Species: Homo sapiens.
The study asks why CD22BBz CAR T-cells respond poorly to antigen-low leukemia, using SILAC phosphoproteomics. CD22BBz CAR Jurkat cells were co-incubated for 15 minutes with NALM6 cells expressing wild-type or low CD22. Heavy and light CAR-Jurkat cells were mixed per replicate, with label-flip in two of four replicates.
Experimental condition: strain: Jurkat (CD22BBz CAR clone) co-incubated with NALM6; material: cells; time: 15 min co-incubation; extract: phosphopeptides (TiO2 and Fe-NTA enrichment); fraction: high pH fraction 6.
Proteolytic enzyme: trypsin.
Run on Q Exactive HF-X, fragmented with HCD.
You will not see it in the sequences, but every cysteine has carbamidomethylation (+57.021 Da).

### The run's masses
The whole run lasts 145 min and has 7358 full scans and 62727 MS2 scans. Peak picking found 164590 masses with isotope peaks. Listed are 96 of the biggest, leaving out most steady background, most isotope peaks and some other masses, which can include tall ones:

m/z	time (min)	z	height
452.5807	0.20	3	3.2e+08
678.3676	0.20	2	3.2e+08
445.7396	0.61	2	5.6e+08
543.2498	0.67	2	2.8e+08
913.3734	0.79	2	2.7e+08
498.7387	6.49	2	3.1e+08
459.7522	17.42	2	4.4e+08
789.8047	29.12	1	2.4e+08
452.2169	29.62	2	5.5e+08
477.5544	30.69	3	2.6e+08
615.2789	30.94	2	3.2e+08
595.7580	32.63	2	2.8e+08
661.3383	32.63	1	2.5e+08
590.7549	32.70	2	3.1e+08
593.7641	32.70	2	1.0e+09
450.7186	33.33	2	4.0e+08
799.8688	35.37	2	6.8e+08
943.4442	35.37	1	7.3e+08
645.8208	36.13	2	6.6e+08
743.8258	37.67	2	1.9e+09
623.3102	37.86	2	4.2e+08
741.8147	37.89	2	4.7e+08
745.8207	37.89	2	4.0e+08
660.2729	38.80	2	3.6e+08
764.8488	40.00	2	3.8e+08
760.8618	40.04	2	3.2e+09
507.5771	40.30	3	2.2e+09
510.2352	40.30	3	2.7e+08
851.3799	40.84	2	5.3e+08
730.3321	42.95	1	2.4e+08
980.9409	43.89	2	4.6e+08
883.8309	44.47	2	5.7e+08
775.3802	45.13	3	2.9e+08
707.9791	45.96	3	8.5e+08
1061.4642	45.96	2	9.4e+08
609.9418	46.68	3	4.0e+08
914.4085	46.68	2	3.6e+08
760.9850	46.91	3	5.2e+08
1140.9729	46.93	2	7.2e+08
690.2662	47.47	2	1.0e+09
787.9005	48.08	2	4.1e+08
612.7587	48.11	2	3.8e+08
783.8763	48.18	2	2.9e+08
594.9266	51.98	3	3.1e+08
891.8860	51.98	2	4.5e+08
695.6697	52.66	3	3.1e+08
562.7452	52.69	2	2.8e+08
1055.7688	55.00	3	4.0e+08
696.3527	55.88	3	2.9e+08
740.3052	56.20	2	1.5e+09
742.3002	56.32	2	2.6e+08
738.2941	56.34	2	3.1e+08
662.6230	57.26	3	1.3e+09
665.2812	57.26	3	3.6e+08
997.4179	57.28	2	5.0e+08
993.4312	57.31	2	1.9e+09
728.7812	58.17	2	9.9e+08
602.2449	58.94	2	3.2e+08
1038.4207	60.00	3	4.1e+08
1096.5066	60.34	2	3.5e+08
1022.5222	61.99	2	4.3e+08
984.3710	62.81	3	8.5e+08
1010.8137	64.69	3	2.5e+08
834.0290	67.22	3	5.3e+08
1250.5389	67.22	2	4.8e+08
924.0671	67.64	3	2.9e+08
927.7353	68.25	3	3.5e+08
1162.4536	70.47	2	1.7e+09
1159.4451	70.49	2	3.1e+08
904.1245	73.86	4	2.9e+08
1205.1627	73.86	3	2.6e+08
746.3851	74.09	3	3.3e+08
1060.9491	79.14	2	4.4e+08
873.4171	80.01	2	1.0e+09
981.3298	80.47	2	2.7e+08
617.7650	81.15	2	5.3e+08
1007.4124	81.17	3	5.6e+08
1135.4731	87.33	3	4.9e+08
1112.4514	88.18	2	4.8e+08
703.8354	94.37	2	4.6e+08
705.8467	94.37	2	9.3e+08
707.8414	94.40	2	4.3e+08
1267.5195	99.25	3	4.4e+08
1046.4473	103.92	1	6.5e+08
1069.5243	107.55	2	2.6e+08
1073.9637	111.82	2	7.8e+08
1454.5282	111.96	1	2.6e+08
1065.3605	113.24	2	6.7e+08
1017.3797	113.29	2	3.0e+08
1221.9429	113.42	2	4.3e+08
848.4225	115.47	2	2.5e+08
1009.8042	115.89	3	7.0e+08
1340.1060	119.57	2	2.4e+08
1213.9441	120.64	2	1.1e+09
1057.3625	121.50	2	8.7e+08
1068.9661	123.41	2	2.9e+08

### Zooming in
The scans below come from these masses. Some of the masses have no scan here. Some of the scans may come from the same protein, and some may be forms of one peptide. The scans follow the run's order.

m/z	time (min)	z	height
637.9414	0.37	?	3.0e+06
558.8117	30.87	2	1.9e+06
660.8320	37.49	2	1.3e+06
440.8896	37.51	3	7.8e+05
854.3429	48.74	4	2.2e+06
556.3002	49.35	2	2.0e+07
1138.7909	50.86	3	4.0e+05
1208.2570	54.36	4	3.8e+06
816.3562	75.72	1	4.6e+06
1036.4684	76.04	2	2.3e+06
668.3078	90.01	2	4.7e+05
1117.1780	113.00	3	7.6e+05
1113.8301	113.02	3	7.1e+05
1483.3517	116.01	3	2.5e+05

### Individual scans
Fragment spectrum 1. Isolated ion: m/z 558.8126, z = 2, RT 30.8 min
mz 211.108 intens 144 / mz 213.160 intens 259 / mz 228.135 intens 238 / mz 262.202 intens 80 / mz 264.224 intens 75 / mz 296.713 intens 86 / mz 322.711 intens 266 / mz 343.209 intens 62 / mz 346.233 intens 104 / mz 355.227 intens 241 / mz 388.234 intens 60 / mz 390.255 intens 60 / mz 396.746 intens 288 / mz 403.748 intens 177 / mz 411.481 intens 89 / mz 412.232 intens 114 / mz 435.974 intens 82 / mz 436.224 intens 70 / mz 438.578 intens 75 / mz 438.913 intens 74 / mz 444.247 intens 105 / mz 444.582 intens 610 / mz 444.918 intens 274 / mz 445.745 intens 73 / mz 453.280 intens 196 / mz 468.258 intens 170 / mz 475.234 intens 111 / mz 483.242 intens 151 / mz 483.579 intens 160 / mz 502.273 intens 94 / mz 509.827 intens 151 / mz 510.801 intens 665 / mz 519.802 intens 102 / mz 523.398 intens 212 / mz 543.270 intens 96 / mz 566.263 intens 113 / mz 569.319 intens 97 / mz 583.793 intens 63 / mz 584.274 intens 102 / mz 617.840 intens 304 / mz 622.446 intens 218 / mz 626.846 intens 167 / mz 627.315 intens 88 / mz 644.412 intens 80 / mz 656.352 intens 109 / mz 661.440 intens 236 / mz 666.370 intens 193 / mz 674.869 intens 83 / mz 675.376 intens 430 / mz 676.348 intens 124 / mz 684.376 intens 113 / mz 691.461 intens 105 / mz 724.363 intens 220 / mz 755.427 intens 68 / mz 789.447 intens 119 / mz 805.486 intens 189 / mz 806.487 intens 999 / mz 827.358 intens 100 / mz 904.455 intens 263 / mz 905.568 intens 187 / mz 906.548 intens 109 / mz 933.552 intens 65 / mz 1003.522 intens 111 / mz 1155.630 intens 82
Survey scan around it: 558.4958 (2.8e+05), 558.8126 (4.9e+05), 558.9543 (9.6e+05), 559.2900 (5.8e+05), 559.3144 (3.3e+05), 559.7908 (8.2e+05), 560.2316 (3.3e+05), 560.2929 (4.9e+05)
Fragment annotation:
264.224  y2
622.446  y5
789.447  y6
904.455  y7
1003.522  y8
502.273  y8²⁺
213.160  b2
691.461  y6-H3PO4
346.233  y6-H3PO4²⁺
806.487  y7-H3PO4
403.748  y7-H3PO4²⁺
905.568  y8-H3PO4
453.280  y8-H3PO4²⁺
755.427  b7-H3PO4
475.234  b8-NH3²⁺
509.827  precursor-H3PO4²⁺
Likeliest peptide: IVDS(ph)PEK(+4)LK(+4), probability 99%
Protein: Kinetochore protein Nuf2 (NUF2, Q9BZD4)

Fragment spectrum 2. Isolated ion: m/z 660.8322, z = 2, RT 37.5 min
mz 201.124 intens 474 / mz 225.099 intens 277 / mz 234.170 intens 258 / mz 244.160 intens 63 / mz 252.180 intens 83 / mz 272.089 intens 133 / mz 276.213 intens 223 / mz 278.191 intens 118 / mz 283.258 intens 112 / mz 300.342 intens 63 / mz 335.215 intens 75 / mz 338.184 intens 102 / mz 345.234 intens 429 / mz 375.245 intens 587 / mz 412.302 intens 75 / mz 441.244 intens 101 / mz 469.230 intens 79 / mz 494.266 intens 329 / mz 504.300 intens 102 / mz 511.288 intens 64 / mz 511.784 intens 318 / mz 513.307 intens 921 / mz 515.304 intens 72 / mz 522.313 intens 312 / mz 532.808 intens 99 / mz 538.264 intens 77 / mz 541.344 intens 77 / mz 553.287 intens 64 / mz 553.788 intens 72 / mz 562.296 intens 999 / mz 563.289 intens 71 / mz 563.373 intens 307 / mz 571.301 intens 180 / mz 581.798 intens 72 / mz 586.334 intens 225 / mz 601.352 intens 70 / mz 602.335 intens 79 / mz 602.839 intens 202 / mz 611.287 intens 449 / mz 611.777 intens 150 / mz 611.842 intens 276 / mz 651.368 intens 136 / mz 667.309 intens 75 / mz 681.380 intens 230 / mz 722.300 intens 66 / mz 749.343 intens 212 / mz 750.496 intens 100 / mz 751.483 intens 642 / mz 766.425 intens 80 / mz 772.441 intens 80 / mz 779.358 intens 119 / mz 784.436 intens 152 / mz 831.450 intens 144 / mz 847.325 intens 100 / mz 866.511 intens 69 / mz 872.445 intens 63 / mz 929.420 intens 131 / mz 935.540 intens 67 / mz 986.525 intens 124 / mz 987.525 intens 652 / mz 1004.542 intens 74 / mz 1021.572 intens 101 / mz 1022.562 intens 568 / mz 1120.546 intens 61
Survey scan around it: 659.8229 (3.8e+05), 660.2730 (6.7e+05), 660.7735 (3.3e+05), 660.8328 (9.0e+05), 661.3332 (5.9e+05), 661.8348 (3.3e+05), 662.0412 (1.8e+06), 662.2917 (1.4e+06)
Fragment annotation:
283.258  y2
412.302  y3
541.344  y4
751.483  y6
866.511  y7
1120.546  y9
201.124  b2
935.540  y8-H3PO4
1022.562  y9-H3PO4
511.784  y9-H3PO4²⁺
611.842  precursor-H3PO4²⁺
469.230  int PLEE
504.300  int LEEK(+4)
601.352  int PLEEK(+4)
Likeliest peptide: SISS(ph)DPLEEK(+4)K(+4), probability 70%; else SIS(ph)SDPLEEK(+4)K(+4), probability 30%
The doubt is over which residue is modified.
Protein: Structure-specific endonuclease subunit SLX4 (SLX4, Q8IY92)

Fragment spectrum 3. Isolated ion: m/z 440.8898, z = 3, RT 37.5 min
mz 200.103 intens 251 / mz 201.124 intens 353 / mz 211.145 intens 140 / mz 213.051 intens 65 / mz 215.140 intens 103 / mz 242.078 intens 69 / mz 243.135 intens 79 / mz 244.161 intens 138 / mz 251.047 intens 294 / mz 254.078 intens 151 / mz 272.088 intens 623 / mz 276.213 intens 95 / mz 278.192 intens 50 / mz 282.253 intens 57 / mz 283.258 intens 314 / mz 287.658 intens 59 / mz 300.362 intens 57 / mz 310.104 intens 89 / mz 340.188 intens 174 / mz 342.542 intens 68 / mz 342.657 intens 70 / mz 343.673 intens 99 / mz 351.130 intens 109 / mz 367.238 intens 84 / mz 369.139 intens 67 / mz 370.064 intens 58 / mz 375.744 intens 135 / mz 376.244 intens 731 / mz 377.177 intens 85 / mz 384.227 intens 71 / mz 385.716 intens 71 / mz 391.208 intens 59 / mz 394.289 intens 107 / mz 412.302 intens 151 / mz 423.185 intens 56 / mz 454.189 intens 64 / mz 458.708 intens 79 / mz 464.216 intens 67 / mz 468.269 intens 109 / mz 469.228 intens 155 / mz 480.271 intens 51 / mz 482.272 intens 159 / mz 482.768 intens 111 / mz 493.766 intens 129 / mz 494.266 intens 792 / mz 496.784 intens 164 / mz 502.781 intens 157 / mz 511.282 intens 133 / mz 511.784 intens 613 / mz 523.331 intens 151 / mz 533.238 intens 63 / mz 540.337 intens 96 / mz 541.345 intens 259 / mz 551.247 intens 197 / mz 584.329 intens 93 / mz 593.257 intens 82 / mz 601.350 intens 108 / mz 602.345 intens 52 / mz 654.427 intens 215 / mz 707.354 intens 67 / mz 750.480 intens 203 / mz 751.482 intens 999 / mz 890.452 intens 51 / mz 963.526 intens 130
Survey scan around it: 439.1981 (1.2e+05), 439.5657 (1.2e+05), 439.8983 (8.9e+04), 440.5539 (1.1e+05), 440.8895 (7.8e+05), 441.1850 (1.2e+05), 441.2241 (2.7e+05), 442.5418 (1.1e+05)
Fragment annotation:
283.258  y2
412.302  y3
541.345  y4
654.427  y5
751.482  y6
376.244  y6²⁺
201.124  b2
394.289  y3-H2O
523.331  y4-H2O
367.238  y6-H2O²⁺
468.269  y8-H3PO4²⁺
511.784  y9-H3PO4²⁺
340.188  int PLE
370.064  int SS(ph)D
469.228  int PLEE
601.350  int PLEEK(+4)
Likeliest peptide: SISS(ph)DPLEEK(+4)K(+4), probability 90%; else SIS(ph)SDPLEEK(+4)K(+4), probability 10%
The doubt is over which residue is modified.
Protein: Structure-specific endonuclease subunit SLX4 (SLX4, Q8IY92)

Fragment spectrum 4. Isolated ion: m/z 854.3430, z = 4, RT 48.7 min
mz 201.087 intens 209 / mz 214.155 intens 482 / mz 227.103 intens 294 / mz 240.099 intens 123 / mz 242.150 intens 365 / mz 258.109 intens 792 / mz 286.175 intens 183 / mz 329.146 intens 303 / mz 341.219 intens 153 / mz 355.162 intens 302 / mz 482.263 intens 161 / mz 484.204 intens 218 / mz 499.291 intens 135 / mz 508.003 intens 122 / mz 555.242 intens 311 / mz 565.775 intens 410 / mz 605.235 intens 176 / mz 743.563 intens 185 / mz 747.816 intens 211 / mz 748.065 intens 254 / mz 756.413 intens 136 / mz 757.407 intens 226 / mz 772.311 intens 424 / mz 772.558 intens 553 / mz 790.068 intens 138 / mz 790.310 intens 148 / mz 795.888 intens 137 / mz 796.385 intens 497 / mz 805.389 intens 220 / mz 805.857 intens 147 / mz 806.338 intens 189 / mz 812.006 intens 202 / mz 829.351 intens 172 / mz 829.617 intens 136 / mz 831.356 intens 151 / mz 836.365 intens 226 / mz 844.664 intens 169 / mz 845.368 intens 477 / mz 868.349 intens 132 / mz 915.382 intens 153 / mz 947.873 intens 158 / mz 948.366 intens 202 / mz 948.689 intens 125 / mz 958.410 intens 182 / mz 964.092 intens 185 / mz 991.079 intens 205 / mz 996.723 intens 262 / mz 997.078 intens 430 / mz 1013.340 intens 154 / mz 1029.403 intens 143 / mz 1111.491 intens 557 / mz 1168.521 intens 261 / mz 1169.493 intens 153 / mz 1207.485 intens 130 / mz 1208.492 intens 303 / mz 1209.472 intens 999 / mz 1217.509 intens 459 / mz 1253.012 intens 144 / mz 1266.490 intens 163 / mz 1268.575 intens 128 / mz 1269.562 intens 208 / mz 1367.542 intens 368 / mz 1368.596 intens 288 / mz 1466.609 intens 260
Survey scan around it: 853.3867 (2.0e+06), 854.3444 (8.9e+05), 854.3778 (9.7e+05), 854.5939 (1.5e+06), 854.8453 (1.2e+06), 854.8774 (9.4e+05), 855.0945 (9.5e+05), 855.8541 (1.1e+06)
Fragment annotation:
565.775  y9²⁺
1266.490  y21²⁺
844.664  y21³⁺
868.349  y22³⁺
1029.403  y26³⁺
790.068  y27⁴⁺
258.109  b3
329.146  b4
555.242  b6
1367.542  y11-NH3
947.873  y16-H3PO4²⁺
1217.509  y21-H3PO4²⁺
1253.012  y22-H3PO4²⁺
240.099  b3-H2O
242.150  int ALG
355.162  int PEQ
484.204  int PEQE
Likeliest peptide: GAEAPEQEAPEEALGHS(ph)SCSS(ph)PSR(+6)DCQAER(+6), probability 15%; else GAEAPEQEAPEEALGHSS(ph)CSS(ph)PSR(+6)DCQAER(+6), probability 10%; else GAEAPEQEAPEEALGHSSCS(ph)S(ph)PSR(+6)DCQAER(+6), probability 10%; else GAEAPEQEAPEEALGHS(ph)S(ph)CSSPSR(+6)DCQAER(+6), probability 10%
The doubt is over which residue is modified.
Protein: Structure-specific endonuclease subunit SLX4 (SLX4, Q8IY92), if the peptide is right

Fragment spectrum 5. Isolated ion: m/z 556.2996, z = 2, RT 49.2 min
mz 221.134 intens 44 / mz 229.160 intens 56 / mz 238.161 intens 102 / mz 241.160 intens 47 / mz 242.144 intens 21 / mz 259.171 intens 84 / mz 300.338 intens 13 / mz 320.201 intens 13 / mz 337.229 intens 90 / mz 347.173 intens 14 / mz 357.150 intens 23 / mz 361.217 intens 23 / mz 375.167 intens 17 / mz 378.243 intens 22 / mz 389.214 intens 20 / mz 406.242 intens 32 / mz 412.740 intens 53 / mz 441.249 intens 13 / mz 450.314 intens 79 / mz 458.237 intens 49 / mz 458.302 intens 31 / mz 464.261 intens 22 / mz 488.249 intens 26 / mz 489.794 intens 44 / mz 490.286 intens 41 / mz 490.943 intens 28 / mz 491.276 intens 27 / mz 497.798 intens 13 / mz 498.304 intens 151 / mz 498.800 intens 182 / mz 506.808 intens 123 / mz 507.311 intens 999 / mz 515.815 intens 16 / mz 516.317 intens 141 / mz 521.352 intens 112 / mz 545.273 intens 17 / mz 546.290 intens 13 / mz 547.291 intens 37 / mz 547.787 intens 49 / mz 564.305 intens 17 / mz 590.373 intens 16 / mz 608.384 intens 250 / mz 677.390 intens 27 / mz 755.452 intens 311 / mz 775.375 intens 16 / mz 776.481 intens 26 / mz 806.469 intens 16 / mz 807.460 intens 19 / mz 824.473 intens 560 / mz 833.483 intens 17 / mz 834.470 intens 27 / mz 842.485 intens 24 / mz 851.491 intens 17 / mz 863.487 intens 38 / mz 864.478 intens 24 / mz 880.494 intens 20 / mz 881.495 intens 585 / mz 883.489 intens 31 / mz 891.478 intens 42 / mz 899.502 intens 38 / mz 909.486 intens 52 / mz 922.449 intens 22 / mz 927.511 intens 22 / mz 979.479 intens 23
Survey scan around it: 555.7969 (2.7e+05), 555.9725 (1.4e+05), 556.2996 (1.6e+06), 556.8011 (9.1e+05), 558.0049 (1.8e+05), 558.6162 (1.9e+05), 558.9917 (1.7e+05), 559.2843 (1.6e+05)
Fragment annotation:
238.161  y2
337.229  y3
450.314  y4
521.352  y5
608.384  y6
755.452  y7
922.449  y8
979.479  y9
357.150  b3
775.375  b7
221.134  y2-NH3
320.201  y3-NH3
590.373  y6-H2O
824.473  y8-H3PO4
412.740  y8-H3PO4²⁺
881.495  y9-H3PO4
441.249  y9-H3PO4²⁺
259.171  b3-H3PO4
406.242  b4-H3PO4
564.305  b6-H3PO4
677.390  b7-H3PO4
833.483  b9-H3PO4
507.311  precursor-H3PO4²⁺
547.291  precursor-H2O²⁺
547.787  precursor-NH3²⁺
Likeliest peptide: K(+4)GS(ph)FSALVGR(+6), probability 99%
Protein: Cullin-4A (CUL4A, Q13619)

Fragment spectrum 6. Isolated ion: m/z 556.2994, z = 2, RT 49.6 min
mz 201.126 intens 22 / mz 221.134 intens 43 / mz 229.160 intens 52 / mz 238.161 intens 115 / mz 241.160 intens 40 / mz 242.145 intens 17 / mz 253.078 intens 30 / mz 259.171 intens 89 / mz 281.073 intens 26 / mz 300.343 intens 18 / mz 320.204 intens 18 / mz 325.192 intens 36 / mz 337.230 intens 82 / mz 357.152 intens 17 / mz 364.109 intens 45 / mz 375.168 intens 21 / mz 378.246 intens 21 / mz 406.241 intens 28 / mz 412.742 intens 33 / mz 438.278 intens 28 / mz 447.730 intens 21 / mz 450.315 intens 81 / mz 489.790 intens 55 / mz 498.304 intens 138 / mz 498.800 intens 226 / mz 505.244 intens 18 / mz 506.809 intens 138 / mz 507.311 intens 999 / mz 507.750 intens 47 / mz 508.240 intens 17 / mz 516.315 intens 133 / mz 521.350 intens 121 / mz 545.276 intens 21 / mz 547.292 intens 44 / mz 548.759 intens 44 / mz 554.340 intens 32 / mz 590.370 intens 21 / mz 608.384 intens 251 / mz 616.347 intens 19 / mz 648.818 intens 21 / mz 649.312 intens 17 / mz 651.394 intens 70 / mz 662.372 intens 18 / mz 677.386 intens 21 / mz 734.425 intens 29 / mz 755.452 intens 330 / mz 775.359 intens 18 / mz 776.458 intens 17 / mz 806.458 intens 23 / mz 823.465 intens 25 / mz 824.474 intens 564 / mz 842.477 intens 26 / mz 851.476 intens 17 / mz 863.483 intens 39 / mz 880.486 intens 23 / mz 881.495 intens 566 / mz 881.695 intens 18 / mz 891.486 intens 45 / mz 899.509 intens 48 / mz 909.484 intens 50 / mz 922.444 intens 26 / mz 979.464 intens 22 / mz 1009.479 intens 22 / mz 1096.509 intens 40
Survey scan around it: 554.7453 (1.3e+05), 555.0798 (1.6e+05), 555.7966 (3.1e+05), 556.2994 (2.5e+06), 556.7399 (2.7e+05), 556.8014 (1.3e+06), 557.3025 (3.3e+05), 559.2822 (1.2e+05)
Same precursor as scan 5 and at about the same time. The peaks in common include that scan's y2, y3, y4, y5, y6, y7, y8 and y9.
Fragment annotation:
238.161  y2
337.230  y3
450.315  y4
521.350  y5
608.384  y6
755.452  y7
922.444  y8
979.464  y9
357.152  b3
221.134  y2-NH3
320.204  y3-NH3
590.370  y6-H2O
824.474  y8-H3PO4
412.742  y8-H3PO4²⁺
881.495  y9-H3PO4
259.171  b3-H3PO4
406.241  b4-H3PO4
677.386  b7-H3PO4
776.458  b8-H3PO4
507.311  precursor-H3PO4²⁺
547.292  precursor-H2O²⁺
Likeliest peptide: K(+4)GS(ph)FSALVGR(+6), probability 99%
Protein: Cullin-4A (CUL4A, Q13619)

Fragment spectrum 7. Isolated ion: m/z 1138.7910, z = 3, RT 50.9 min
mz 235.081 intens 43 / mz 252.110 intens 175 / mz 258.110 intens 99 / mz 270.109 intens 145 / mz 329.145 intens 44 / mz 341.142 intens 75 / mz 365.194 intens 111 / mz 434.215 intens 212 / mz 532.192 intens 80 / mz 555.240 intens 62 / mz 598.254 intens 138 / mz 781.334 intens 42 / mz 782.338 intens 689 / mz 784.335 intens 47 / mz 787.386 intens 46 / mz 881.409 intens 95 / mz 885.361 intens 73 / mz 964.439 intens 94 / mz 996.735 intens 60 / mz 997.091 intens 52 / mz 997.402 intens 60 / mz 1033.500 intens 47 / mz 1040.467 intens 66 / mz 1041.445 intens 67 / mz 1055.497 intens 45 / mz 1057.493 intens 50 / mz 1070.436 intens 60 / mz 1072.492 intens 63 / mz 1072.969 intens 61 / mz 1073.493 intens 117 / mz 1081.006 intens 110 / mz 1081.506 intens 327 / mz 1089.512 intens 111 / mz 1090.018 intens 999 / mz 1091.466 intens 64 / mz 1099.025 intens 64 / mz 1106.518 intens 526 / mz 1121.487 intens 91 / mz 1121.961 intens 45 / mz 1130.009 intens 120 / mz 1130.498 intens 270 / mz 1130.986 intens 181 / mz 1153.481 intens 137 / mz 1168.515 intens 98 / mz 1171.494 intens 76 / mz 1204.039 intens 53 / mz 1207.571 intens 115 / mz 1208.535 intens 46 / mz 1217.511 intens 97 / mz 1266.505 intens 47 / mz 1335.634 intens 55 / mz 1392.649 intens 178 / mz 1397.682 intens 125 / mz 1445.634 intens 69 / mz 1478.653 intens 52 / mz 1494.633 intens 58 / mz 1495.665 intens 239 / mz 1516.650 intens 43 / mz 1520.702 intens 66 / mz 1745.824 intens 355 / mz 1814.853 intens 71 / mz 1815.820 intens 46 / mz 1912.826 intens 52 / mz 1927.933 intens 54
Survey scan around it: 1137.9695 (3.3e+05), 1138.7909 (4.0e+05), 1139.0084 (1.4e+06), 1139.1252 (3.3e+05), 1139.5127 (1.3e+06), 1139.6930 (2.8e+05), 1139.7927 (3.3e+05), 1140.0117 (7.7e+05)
Fragment annotation:
784.335  y6
1033.500  y8
1266.505  y21²⁺
258.110  b3
329.145  b4
555.240  b6
1217.511  y21-H3PO4²⁺
1494.633  y26-H3PO4²⁺
1091.466  b11-H2O
Likeliest peptide: GAEAPEQEAPEEALGHSSCS(ph)S(ph)PSR(+6)DCQAER(+6), probability 15%; else GAEAPEQEAPEEALGHS(ph)SCSS(ph)PSR(+6)DCQAER(+6), probability 10%; else GAEAPEQEAPEEALGHSS(ph)CSS(ph)PSR(+6)DCQAER(+6), probability 10%; else GAEAPEQEAPEEALGHSSCSS(ph)PS(ph)R(+6)DCQAER(+6), probability 5%
The doubt is over which residue is modified.
Protein: Structure-specific endonuclease subunit SLX4 (SLX4, Q8IY92), if the peptide is right

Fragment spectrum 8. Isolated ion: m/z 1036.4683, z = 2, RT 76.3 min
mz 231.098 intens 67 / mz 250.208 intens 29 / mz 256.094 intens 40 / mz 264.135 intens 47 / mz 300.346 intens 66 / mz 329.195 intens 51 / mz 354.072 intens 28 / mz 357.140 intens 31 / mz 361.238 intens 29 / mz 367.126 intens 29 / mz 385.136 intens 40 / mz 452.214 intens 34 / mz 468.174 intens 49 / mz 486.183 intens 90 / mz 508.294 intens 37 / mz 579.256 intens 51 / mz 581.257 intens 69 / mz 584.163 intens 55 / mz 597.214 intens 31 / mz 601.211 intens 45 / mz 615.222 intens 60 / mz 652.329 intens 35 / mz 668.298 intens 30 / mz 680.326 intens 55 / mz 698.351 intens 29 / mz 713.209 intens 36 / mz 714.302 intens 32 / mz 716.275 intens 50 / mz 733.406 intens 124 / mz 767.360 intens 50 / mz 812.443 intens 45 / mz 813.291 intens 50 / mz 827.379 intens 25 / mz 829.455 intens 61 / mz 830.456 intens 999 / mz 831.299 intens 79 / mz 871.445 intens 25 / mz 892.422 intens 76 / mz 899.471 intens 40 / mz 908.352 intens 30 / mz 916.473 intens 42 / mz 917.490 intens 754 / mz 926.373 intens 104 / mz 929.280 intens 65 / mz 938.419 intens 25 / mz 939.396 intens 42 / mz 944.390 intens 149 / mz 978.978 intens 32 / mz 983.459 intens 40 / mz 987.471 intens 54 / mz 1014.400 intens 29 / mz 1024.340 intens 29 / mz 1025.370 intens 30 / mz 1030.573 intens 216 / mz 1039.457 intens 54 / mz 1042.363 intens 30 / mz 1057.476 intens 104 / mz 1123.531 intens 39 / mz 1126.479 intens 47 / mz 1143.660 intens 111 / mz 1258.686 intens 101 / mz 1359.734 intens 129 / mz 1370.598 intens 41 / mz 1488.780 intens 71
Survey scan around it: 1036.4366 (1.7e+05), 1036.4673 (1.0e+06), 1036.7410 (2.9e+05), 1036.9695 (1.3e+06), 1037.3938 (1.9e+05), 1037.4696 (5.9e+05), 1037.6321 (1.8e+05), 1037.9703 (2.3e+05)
Fragment annotation:
250.208  y2
508.294  y4
733.406  y6
830.456  y7
917.490  y8
1030.573  y9
1143.660  y10
1258.686  y11
1359.734  y12
1488.780  y13
231.098  b2
584.163  b5
713.209  b6
929.280  b8
1042.363  b9
361.238  y3-H2O
812.443  y7-H2O
899.471  y8-H2O
357.140  b4-H3PO4
486.183  b5-H3PO4
615.222  b6-H3PO4
716.275  b7-H3PO4
831.299  b8-H3PO4
944.390  b9-H3PO4
1057.476  b10-H3PO4
987.471  precursor-H3PO4²⁺
354.072  int ES(ph)G
452.214  int PPQE
581.257  int PPQEE
680.326  int PPQEEV
Likeliest peptide: TES(ph)GEETDLISPPQEEVK(+4), probability 90%; else T(ph)ESGEETDLISPPQEEVK(+4), probability 5%
The doubt is over which residue is modified.
Protein: Trans-Golgi network integral membrane protein 2 (TGOLN2, O43493)

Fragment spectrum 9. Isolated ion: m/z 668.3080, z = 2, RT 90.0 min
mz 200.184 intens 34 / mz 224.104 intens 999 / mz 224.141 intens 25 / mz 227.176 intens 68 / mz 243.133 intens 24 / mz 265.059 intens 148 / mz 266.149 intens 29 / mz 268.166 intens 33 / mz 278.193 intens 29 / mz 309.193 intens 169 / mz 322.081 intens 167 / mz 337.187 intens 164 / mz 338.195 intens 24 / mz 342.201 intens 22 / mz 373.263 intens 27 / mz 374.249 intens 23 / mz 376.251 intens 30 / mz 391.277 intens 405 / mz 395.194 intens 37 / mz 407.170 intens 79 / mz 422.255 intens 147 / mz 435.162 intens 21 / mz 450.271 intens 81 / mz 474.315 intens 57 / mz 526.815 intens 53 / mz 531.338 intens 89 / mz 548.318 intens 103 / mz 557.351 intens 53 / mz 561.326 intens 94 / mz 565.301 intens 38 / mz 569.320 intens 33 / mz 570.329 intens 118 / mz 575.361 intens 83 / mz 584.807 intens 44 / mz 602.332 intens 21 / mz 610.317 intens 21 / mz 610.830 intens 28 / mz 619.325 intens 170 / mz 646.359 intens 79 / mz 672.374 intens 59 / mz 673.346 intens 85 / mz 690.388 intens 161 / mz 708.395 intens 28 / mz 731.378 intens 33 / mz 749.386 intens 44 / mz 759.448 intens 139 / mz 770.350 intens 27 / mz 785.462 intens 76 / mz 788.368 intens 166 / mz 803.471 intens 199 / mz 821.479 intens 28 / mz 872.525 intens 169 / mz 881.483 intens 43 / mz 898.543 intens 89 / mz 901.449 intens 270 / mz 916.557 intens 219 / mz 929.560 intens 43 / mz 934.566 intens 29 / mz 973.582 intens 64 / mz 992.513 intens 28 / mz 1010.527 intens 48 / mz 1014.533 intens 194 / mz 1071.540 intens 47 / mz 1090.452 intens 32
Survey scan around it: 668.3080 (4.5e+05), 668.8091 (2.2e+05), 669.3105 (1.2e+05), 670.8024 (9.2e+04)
Fragment annotation:
391.277  y3
673.346  y5
788.368  y6
901.449  y7
1014.533  y8
1071.540  y9
584.807  y10²⁺
265.059  b2
322.081  b3
435.162  b4
373.263  y3-H2O
374.249  y3-NH3
474.315  y4-H3PO4
575.361  y5-H3PO4
690.388  y6-H3PO4
770.350  y6-H2O
803.471  y7-H3PO4
916.557  y8-H3PO4
973.582  y9-H3PO4
224.104  b3-H3PO4
337.187  b4-H3PO4
450.271  b5-H3PO4
565.301  b6-H3PO4
407.170  a4
619.325  precursor-H3PO4²⁺
227.176  int LL
268.166  int PGL
342.201  int LLD
Likeliest peptide: S(ph)PGLLDTT(ph)PIR(+6), probability 95%
Protein: Structure-specific endonuclease subunit SLX4 (SLX4, Q8IY92)

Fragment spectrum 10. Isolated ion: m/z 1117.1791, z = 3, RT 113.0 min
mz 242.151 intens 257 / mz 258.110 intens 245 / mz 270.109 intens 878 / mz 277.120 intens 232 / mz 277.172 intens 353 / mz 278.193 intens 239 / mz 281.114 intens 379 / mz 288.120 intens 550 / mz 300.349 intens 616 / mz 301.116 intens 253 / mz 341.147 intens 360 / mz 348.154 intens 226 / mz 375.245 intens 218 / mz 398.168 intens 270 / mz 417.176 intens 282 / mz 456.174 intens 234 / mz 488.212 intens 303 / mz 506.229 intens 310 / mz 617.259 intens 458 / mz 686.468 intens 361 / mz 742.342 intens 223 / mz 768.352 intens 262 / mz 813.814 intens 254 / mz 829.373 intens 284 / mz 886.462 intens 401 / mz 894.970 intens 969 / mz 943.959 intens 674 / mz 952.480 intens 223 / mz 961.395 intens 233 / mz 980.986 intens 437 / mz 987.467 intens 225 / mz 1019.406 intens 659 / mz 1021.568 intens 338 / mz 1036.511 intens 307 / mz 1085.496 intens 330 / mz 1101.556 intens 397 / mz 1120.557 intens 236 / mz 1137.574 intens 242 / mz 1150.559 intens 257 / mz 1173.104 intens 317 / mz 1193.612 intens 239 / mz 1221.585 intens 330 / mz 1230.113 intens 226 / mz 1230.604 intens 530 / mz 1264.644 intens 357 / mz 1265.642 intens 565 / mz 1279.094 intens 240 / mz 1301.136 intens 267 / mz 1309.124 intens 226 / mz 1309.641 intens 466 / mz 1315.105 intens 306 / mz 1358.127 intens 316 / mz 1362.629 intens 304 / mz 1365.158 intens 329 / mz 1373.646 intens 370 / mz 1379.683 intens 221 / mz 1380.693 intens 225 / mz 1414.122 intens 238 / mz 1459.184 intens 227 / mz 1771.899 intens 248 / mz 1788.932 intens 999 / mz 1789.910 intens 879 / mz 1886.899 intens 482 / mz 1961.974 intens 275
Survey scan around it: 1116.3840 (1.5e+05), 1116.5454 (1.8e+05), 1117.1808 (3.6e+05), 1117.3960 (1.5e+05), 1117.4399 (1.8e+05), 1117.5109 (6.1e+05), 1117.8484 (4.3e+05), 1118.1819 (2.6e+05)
Fragment annotation:
1362.629  y11
1886.899  y16
943.959  y16²⁺
1150.559  y20²⁺
1221.585  y22²⁺
1279.094  y23²⁺
1358.127  y25²⁺
288.120  b3
506.229  b5
1021.568  y8-H3PO4
1101.556  y8-H2O
1193.612  y10-H3PO4
1264.644  y11-H3PO4
1379.683  y12-H3PO4
1788.932  y16-H3PO4
894.970  y16-H3PO4²⁺
952.480  y17-H3PO4²⁺
980.986  y18-H3PO4²⁺
1085.496  y19-NH3²⁺
1230.113  y23-H3PO4²⁺
1265.642  y24-H3PO4²⁺
1309.124  y25-H3PO4²⁺
1373.646  y26-H3PO4²⁺
1414.122  y26-NH3²⁺
270.109  b3-H2O
417.176  b4-H2O
488.212  b5-H2O
617.259  b6-H2O
961.395  b10-H2O
242.151  int LQ
258.110  int ADA
277.120  int EF
301.116  int QGD
341.147  int GDPA
348.154  int EFA
398.168  int QGDP
1230.604  y23-H3PO4²⁺ 13C
1380.693  y12-H3PO4 13C
Likeliest peptide: GTEFAESADAALQGDPALQDAGDSS(ph)R(+6)K(+4)EYFI, probability 50%; else GTEFAESADAALQGDPALQDAGDS(ph)SR(+6)K(+4)EYFI, probability 40%
The doubt is over which residue is modified.
Protein: Glycophorin-C (GYPC, P04921)

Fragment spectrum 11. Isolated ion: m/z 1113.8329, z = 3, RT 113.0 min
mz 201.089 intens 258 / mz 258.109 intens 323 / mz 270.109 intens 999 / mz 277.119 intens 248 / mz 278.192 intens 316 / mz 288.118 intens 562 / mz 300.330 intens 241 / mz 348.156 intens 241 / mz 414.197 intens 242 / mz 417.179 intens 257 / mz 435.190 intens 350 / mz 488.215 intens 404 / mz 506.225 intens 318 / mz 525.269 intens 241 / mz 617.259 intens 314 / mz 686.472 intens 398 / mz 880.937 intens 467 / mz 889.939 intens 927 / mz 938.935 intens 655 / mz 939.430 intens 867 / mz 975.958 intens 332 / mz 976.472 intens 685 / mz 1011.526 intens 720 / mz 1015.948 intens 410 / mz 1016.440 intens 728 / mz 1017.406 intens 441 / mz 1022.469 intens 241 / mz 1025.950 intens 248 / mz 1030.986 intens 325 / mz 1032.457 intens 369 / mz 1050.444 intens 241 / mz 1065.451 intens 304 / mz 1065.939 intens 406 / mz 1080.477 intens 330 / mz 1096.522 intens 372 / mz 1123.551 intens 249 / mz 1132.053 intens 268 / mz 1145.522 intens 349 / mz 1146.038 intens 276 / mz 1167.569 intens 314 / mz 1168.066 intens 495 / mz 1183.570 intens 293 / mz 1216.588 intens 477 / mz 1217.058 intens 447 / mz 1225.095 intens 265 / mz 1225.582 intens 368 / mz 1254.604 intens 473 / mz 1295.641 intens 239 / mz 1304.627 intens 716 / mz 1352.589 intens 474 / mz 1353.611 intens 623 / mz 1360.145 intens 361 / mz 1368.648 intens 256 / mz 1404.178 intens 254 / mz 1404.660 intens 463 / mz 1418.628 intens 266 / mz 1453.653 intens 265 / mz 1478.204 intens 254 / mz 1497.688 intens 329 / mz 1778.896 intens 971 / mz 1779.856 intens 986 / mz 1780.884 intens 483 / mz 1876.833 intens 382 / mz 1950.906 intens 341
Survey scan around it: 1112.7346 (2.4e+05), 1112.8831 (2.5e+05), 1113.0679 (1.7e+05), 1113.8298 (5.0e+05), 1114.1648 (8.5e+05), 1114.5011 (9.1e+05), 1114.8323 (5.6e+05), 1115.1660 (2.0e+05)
Fragment annotation:
1022.469  y7
1352.589  y11
1876.833  y16
938.935  y16²⁺
1145.522  y20²⁺
288.118  b3
435.190  b4
506.225  b5
1050.444  b11
1011.526  y8-H3PO4
1183.570  y10-H3PO4
1254.604  y11-H3PO4
1497.688  y13-H3PO4
1778.896  y16-H3PO4
889.939  y16-H3PO4²⁺
1950.906  y18-H3PO4
975.958  y18-H3PO4²⁺
1015.948  y18-H2O²⁺
1016.440  y18-NH3²⁺
1080.477  y19-NH3²⁺
1096.522  y20-H3PO4²⁺
1132.053  y21-H3PO4²⁺
1167.569  y22-H3PO4²⁺
1225.095  y23-H3PO4²⁺
1368.648  y26-H3PO4²⁺
1404.178  y27-H3PO4²⁺
270.109  b3-H2O
417.179  b4-H2O
488.215  b5-H2O
617.259  b6-H2O
201.089  int AE
258.109  int ADA
277.119  int EF
348.156  int EFA
414.197  int LQGD
525.269  int PALQD
939.430  y16²⁺ 13C
1168.066  y22-H3PO4²⁺ 13C
Likeliest peptide: GTEFAESADAALQGDPALQDAGDSS(ph)RKEYFI, probability 80%; else GTEFAESADAALQGDPALQDAGDS(ph)SRKEYFI, probability 10%
The doubt is over which residue is modified.
Protein: Glycophorin-C (GYPC, P04921)

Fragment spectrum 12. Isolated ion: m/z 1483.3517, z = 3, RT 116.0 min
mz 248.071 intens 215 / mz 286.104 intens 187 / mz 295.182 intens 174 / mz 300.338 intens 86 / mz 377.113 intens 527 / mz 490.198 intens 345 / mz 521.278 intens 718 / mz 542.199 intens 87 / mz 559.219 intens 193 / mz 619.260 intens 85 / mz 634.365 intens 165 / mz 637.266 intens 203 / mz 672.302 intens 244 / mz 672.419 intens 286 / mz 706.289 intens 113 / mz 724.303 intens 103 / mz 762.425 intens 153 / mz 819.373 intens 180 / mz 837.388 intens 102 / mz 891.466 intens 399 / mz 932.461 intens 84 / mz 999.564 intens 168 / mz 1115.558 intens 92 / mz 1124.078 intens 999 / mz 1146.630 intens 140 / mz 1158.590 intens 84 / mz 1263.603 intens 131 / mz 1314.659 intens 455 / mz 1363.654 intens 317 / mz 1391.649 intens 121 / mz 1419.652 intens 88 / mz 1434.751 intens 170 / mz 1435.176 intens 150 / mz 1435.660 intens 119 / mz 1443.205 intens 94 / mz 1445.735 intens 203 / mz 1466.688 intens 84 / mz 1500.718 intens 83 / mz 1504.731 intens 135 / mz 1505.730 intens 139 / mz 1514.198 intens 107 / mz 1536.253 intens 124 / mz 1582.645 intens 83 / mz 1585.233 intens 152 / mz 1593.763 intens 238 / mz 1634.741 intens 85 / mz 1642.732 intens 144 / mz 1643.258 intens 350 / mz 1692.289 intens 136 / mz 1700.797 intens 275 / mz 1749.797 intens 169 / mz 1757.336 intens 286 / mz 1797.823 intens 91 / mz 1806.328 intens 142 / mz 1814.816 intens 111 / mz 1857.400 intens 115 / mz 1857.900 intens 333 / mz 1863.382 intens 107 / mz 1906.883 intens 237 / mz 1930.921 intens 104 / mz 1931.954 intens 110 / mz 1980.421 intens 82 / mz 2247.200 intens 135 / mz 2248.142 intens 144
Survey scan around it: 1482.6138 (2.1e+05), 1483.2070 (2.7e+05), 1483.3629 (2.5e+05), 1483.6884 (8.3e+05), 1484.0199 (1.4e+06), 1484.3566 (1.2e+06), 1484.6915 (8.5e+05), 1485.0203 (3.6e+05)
Fragment annotation:
295.182  y2
521.278  y4
634.365  y5
762.425  y7
891.466  y8
1263.603  y11
1391.649  y12
1504.731  y13
1124.078  y20²⁺
1363.654  y24²⁺
1585.233  y28²⁺
1642.732  y29²⁺
1692.289  y30²⁺
1749.797  y31²⁺
1806.328  y32²⁺
248.071  b2
377.113  b3
490.198  b4
637.266  b5
724.303  b6
837.388  b7
1115.558  y20-NH3²⁺
1158.590  y21-H3PO4²⁺
1314.659  y24-H3PO4²⁺
1419.652  y25-NH3²⁺
1443.205  y26-H3PO4²⁺
1500.718  y27-H3PO4²⁺
1536.253  y28-H3PO4²⁺
1593.763  y29-H3PO4²⁺
1700.797  y31-H3PO4²⁺
1757.336  y32-H3PO4²⁺
1797.823  y32-NH3²⁺
1857.400  y34-H3PO4²⁺
1930.921  y35-H3PO4²⁺
619.260  b5-H2O
706.289  b6-H2O
819.373  b7-H2O
932.461  b8-H2O
1505.730  y13 13C
1857.900  y34-H3PO4²⁺ 13C
Likeliest peptide: SCELFSIIDVDADQEPSQS(ph)PPR(+6)SEAVLQQEDEGALPENR(+6), probability 98%
Protein: Structure-specific endonuclease subunit SLX4 (SLX4, Q8IY92)

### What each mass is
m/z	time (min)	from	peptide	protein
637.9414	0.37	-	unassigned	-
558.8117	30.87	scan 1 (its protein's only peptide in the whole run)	IVDS(ph)PEK(+4)LK(+4)	NUF2 (rests on one peptide)
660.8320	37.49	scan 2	SISS(ph)DPLEEK(+4)K(+4) (site uncertain)	SLX4
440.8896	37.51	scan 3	SISS(ph)DPLEEK(+4)K(+4) (site uncertain)	SLX4
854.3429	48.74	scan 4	GAEAPEQEAPEEALGHS(ph)SCSS(ph)PSR(+6)DCQAER(+6) (only a guess)	SLX4, if the peptide is right
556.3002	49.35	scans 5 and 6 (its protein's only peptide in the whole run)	K(+4)GS(ph)FSALVGR(+6)	CUL4A (rests on one peptide)
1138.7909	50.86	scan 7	GAEAPEQEAPEEALGHSSCS(ph)S(ph)PSR(+6)DCQAER(+6) (only a guess)	SLX4, if the peptide is right
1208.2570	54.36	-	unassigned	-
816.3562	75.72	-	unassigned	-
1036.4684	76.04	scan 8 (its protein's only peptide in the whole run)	TES(ph)GEETDLISPPQEEVK(+4) (site uncertain)	TGOLN2 (rests on one peptide)
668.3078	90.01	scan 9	S(ph)PGLLDTT(ph)PIR(+6)	SLX4
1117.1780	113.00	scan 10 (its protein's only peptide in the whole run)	GTEFAESADAALQGDPALQDAGDSS(ph)R(+6)K(+4)EYFI (site uncertain)	GYPC (rests on one peptide)
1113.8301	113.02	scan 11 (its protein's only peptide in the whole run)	GTEFAESADAALQGDPALQDAGDSS(ph)RKEYFI (site uncertain)	GYPC (rests on one peptide)
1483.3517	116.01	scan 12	SCELFSIIDVDADQEPSQS(ph)PPR(+6)SEAVLQQEDEGALPENR(+6)	SLX4

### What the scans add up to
- Scans 2, 3, 9 and 12: 3 peptides of Structure-specific endonuclease subunit SLX4 (SLX4, Q8IY92). These scans cover residues 1170-1180, 1188-1226 and 1469-1479 of its 1834 residues. Scans 4 and 7 may belong here too.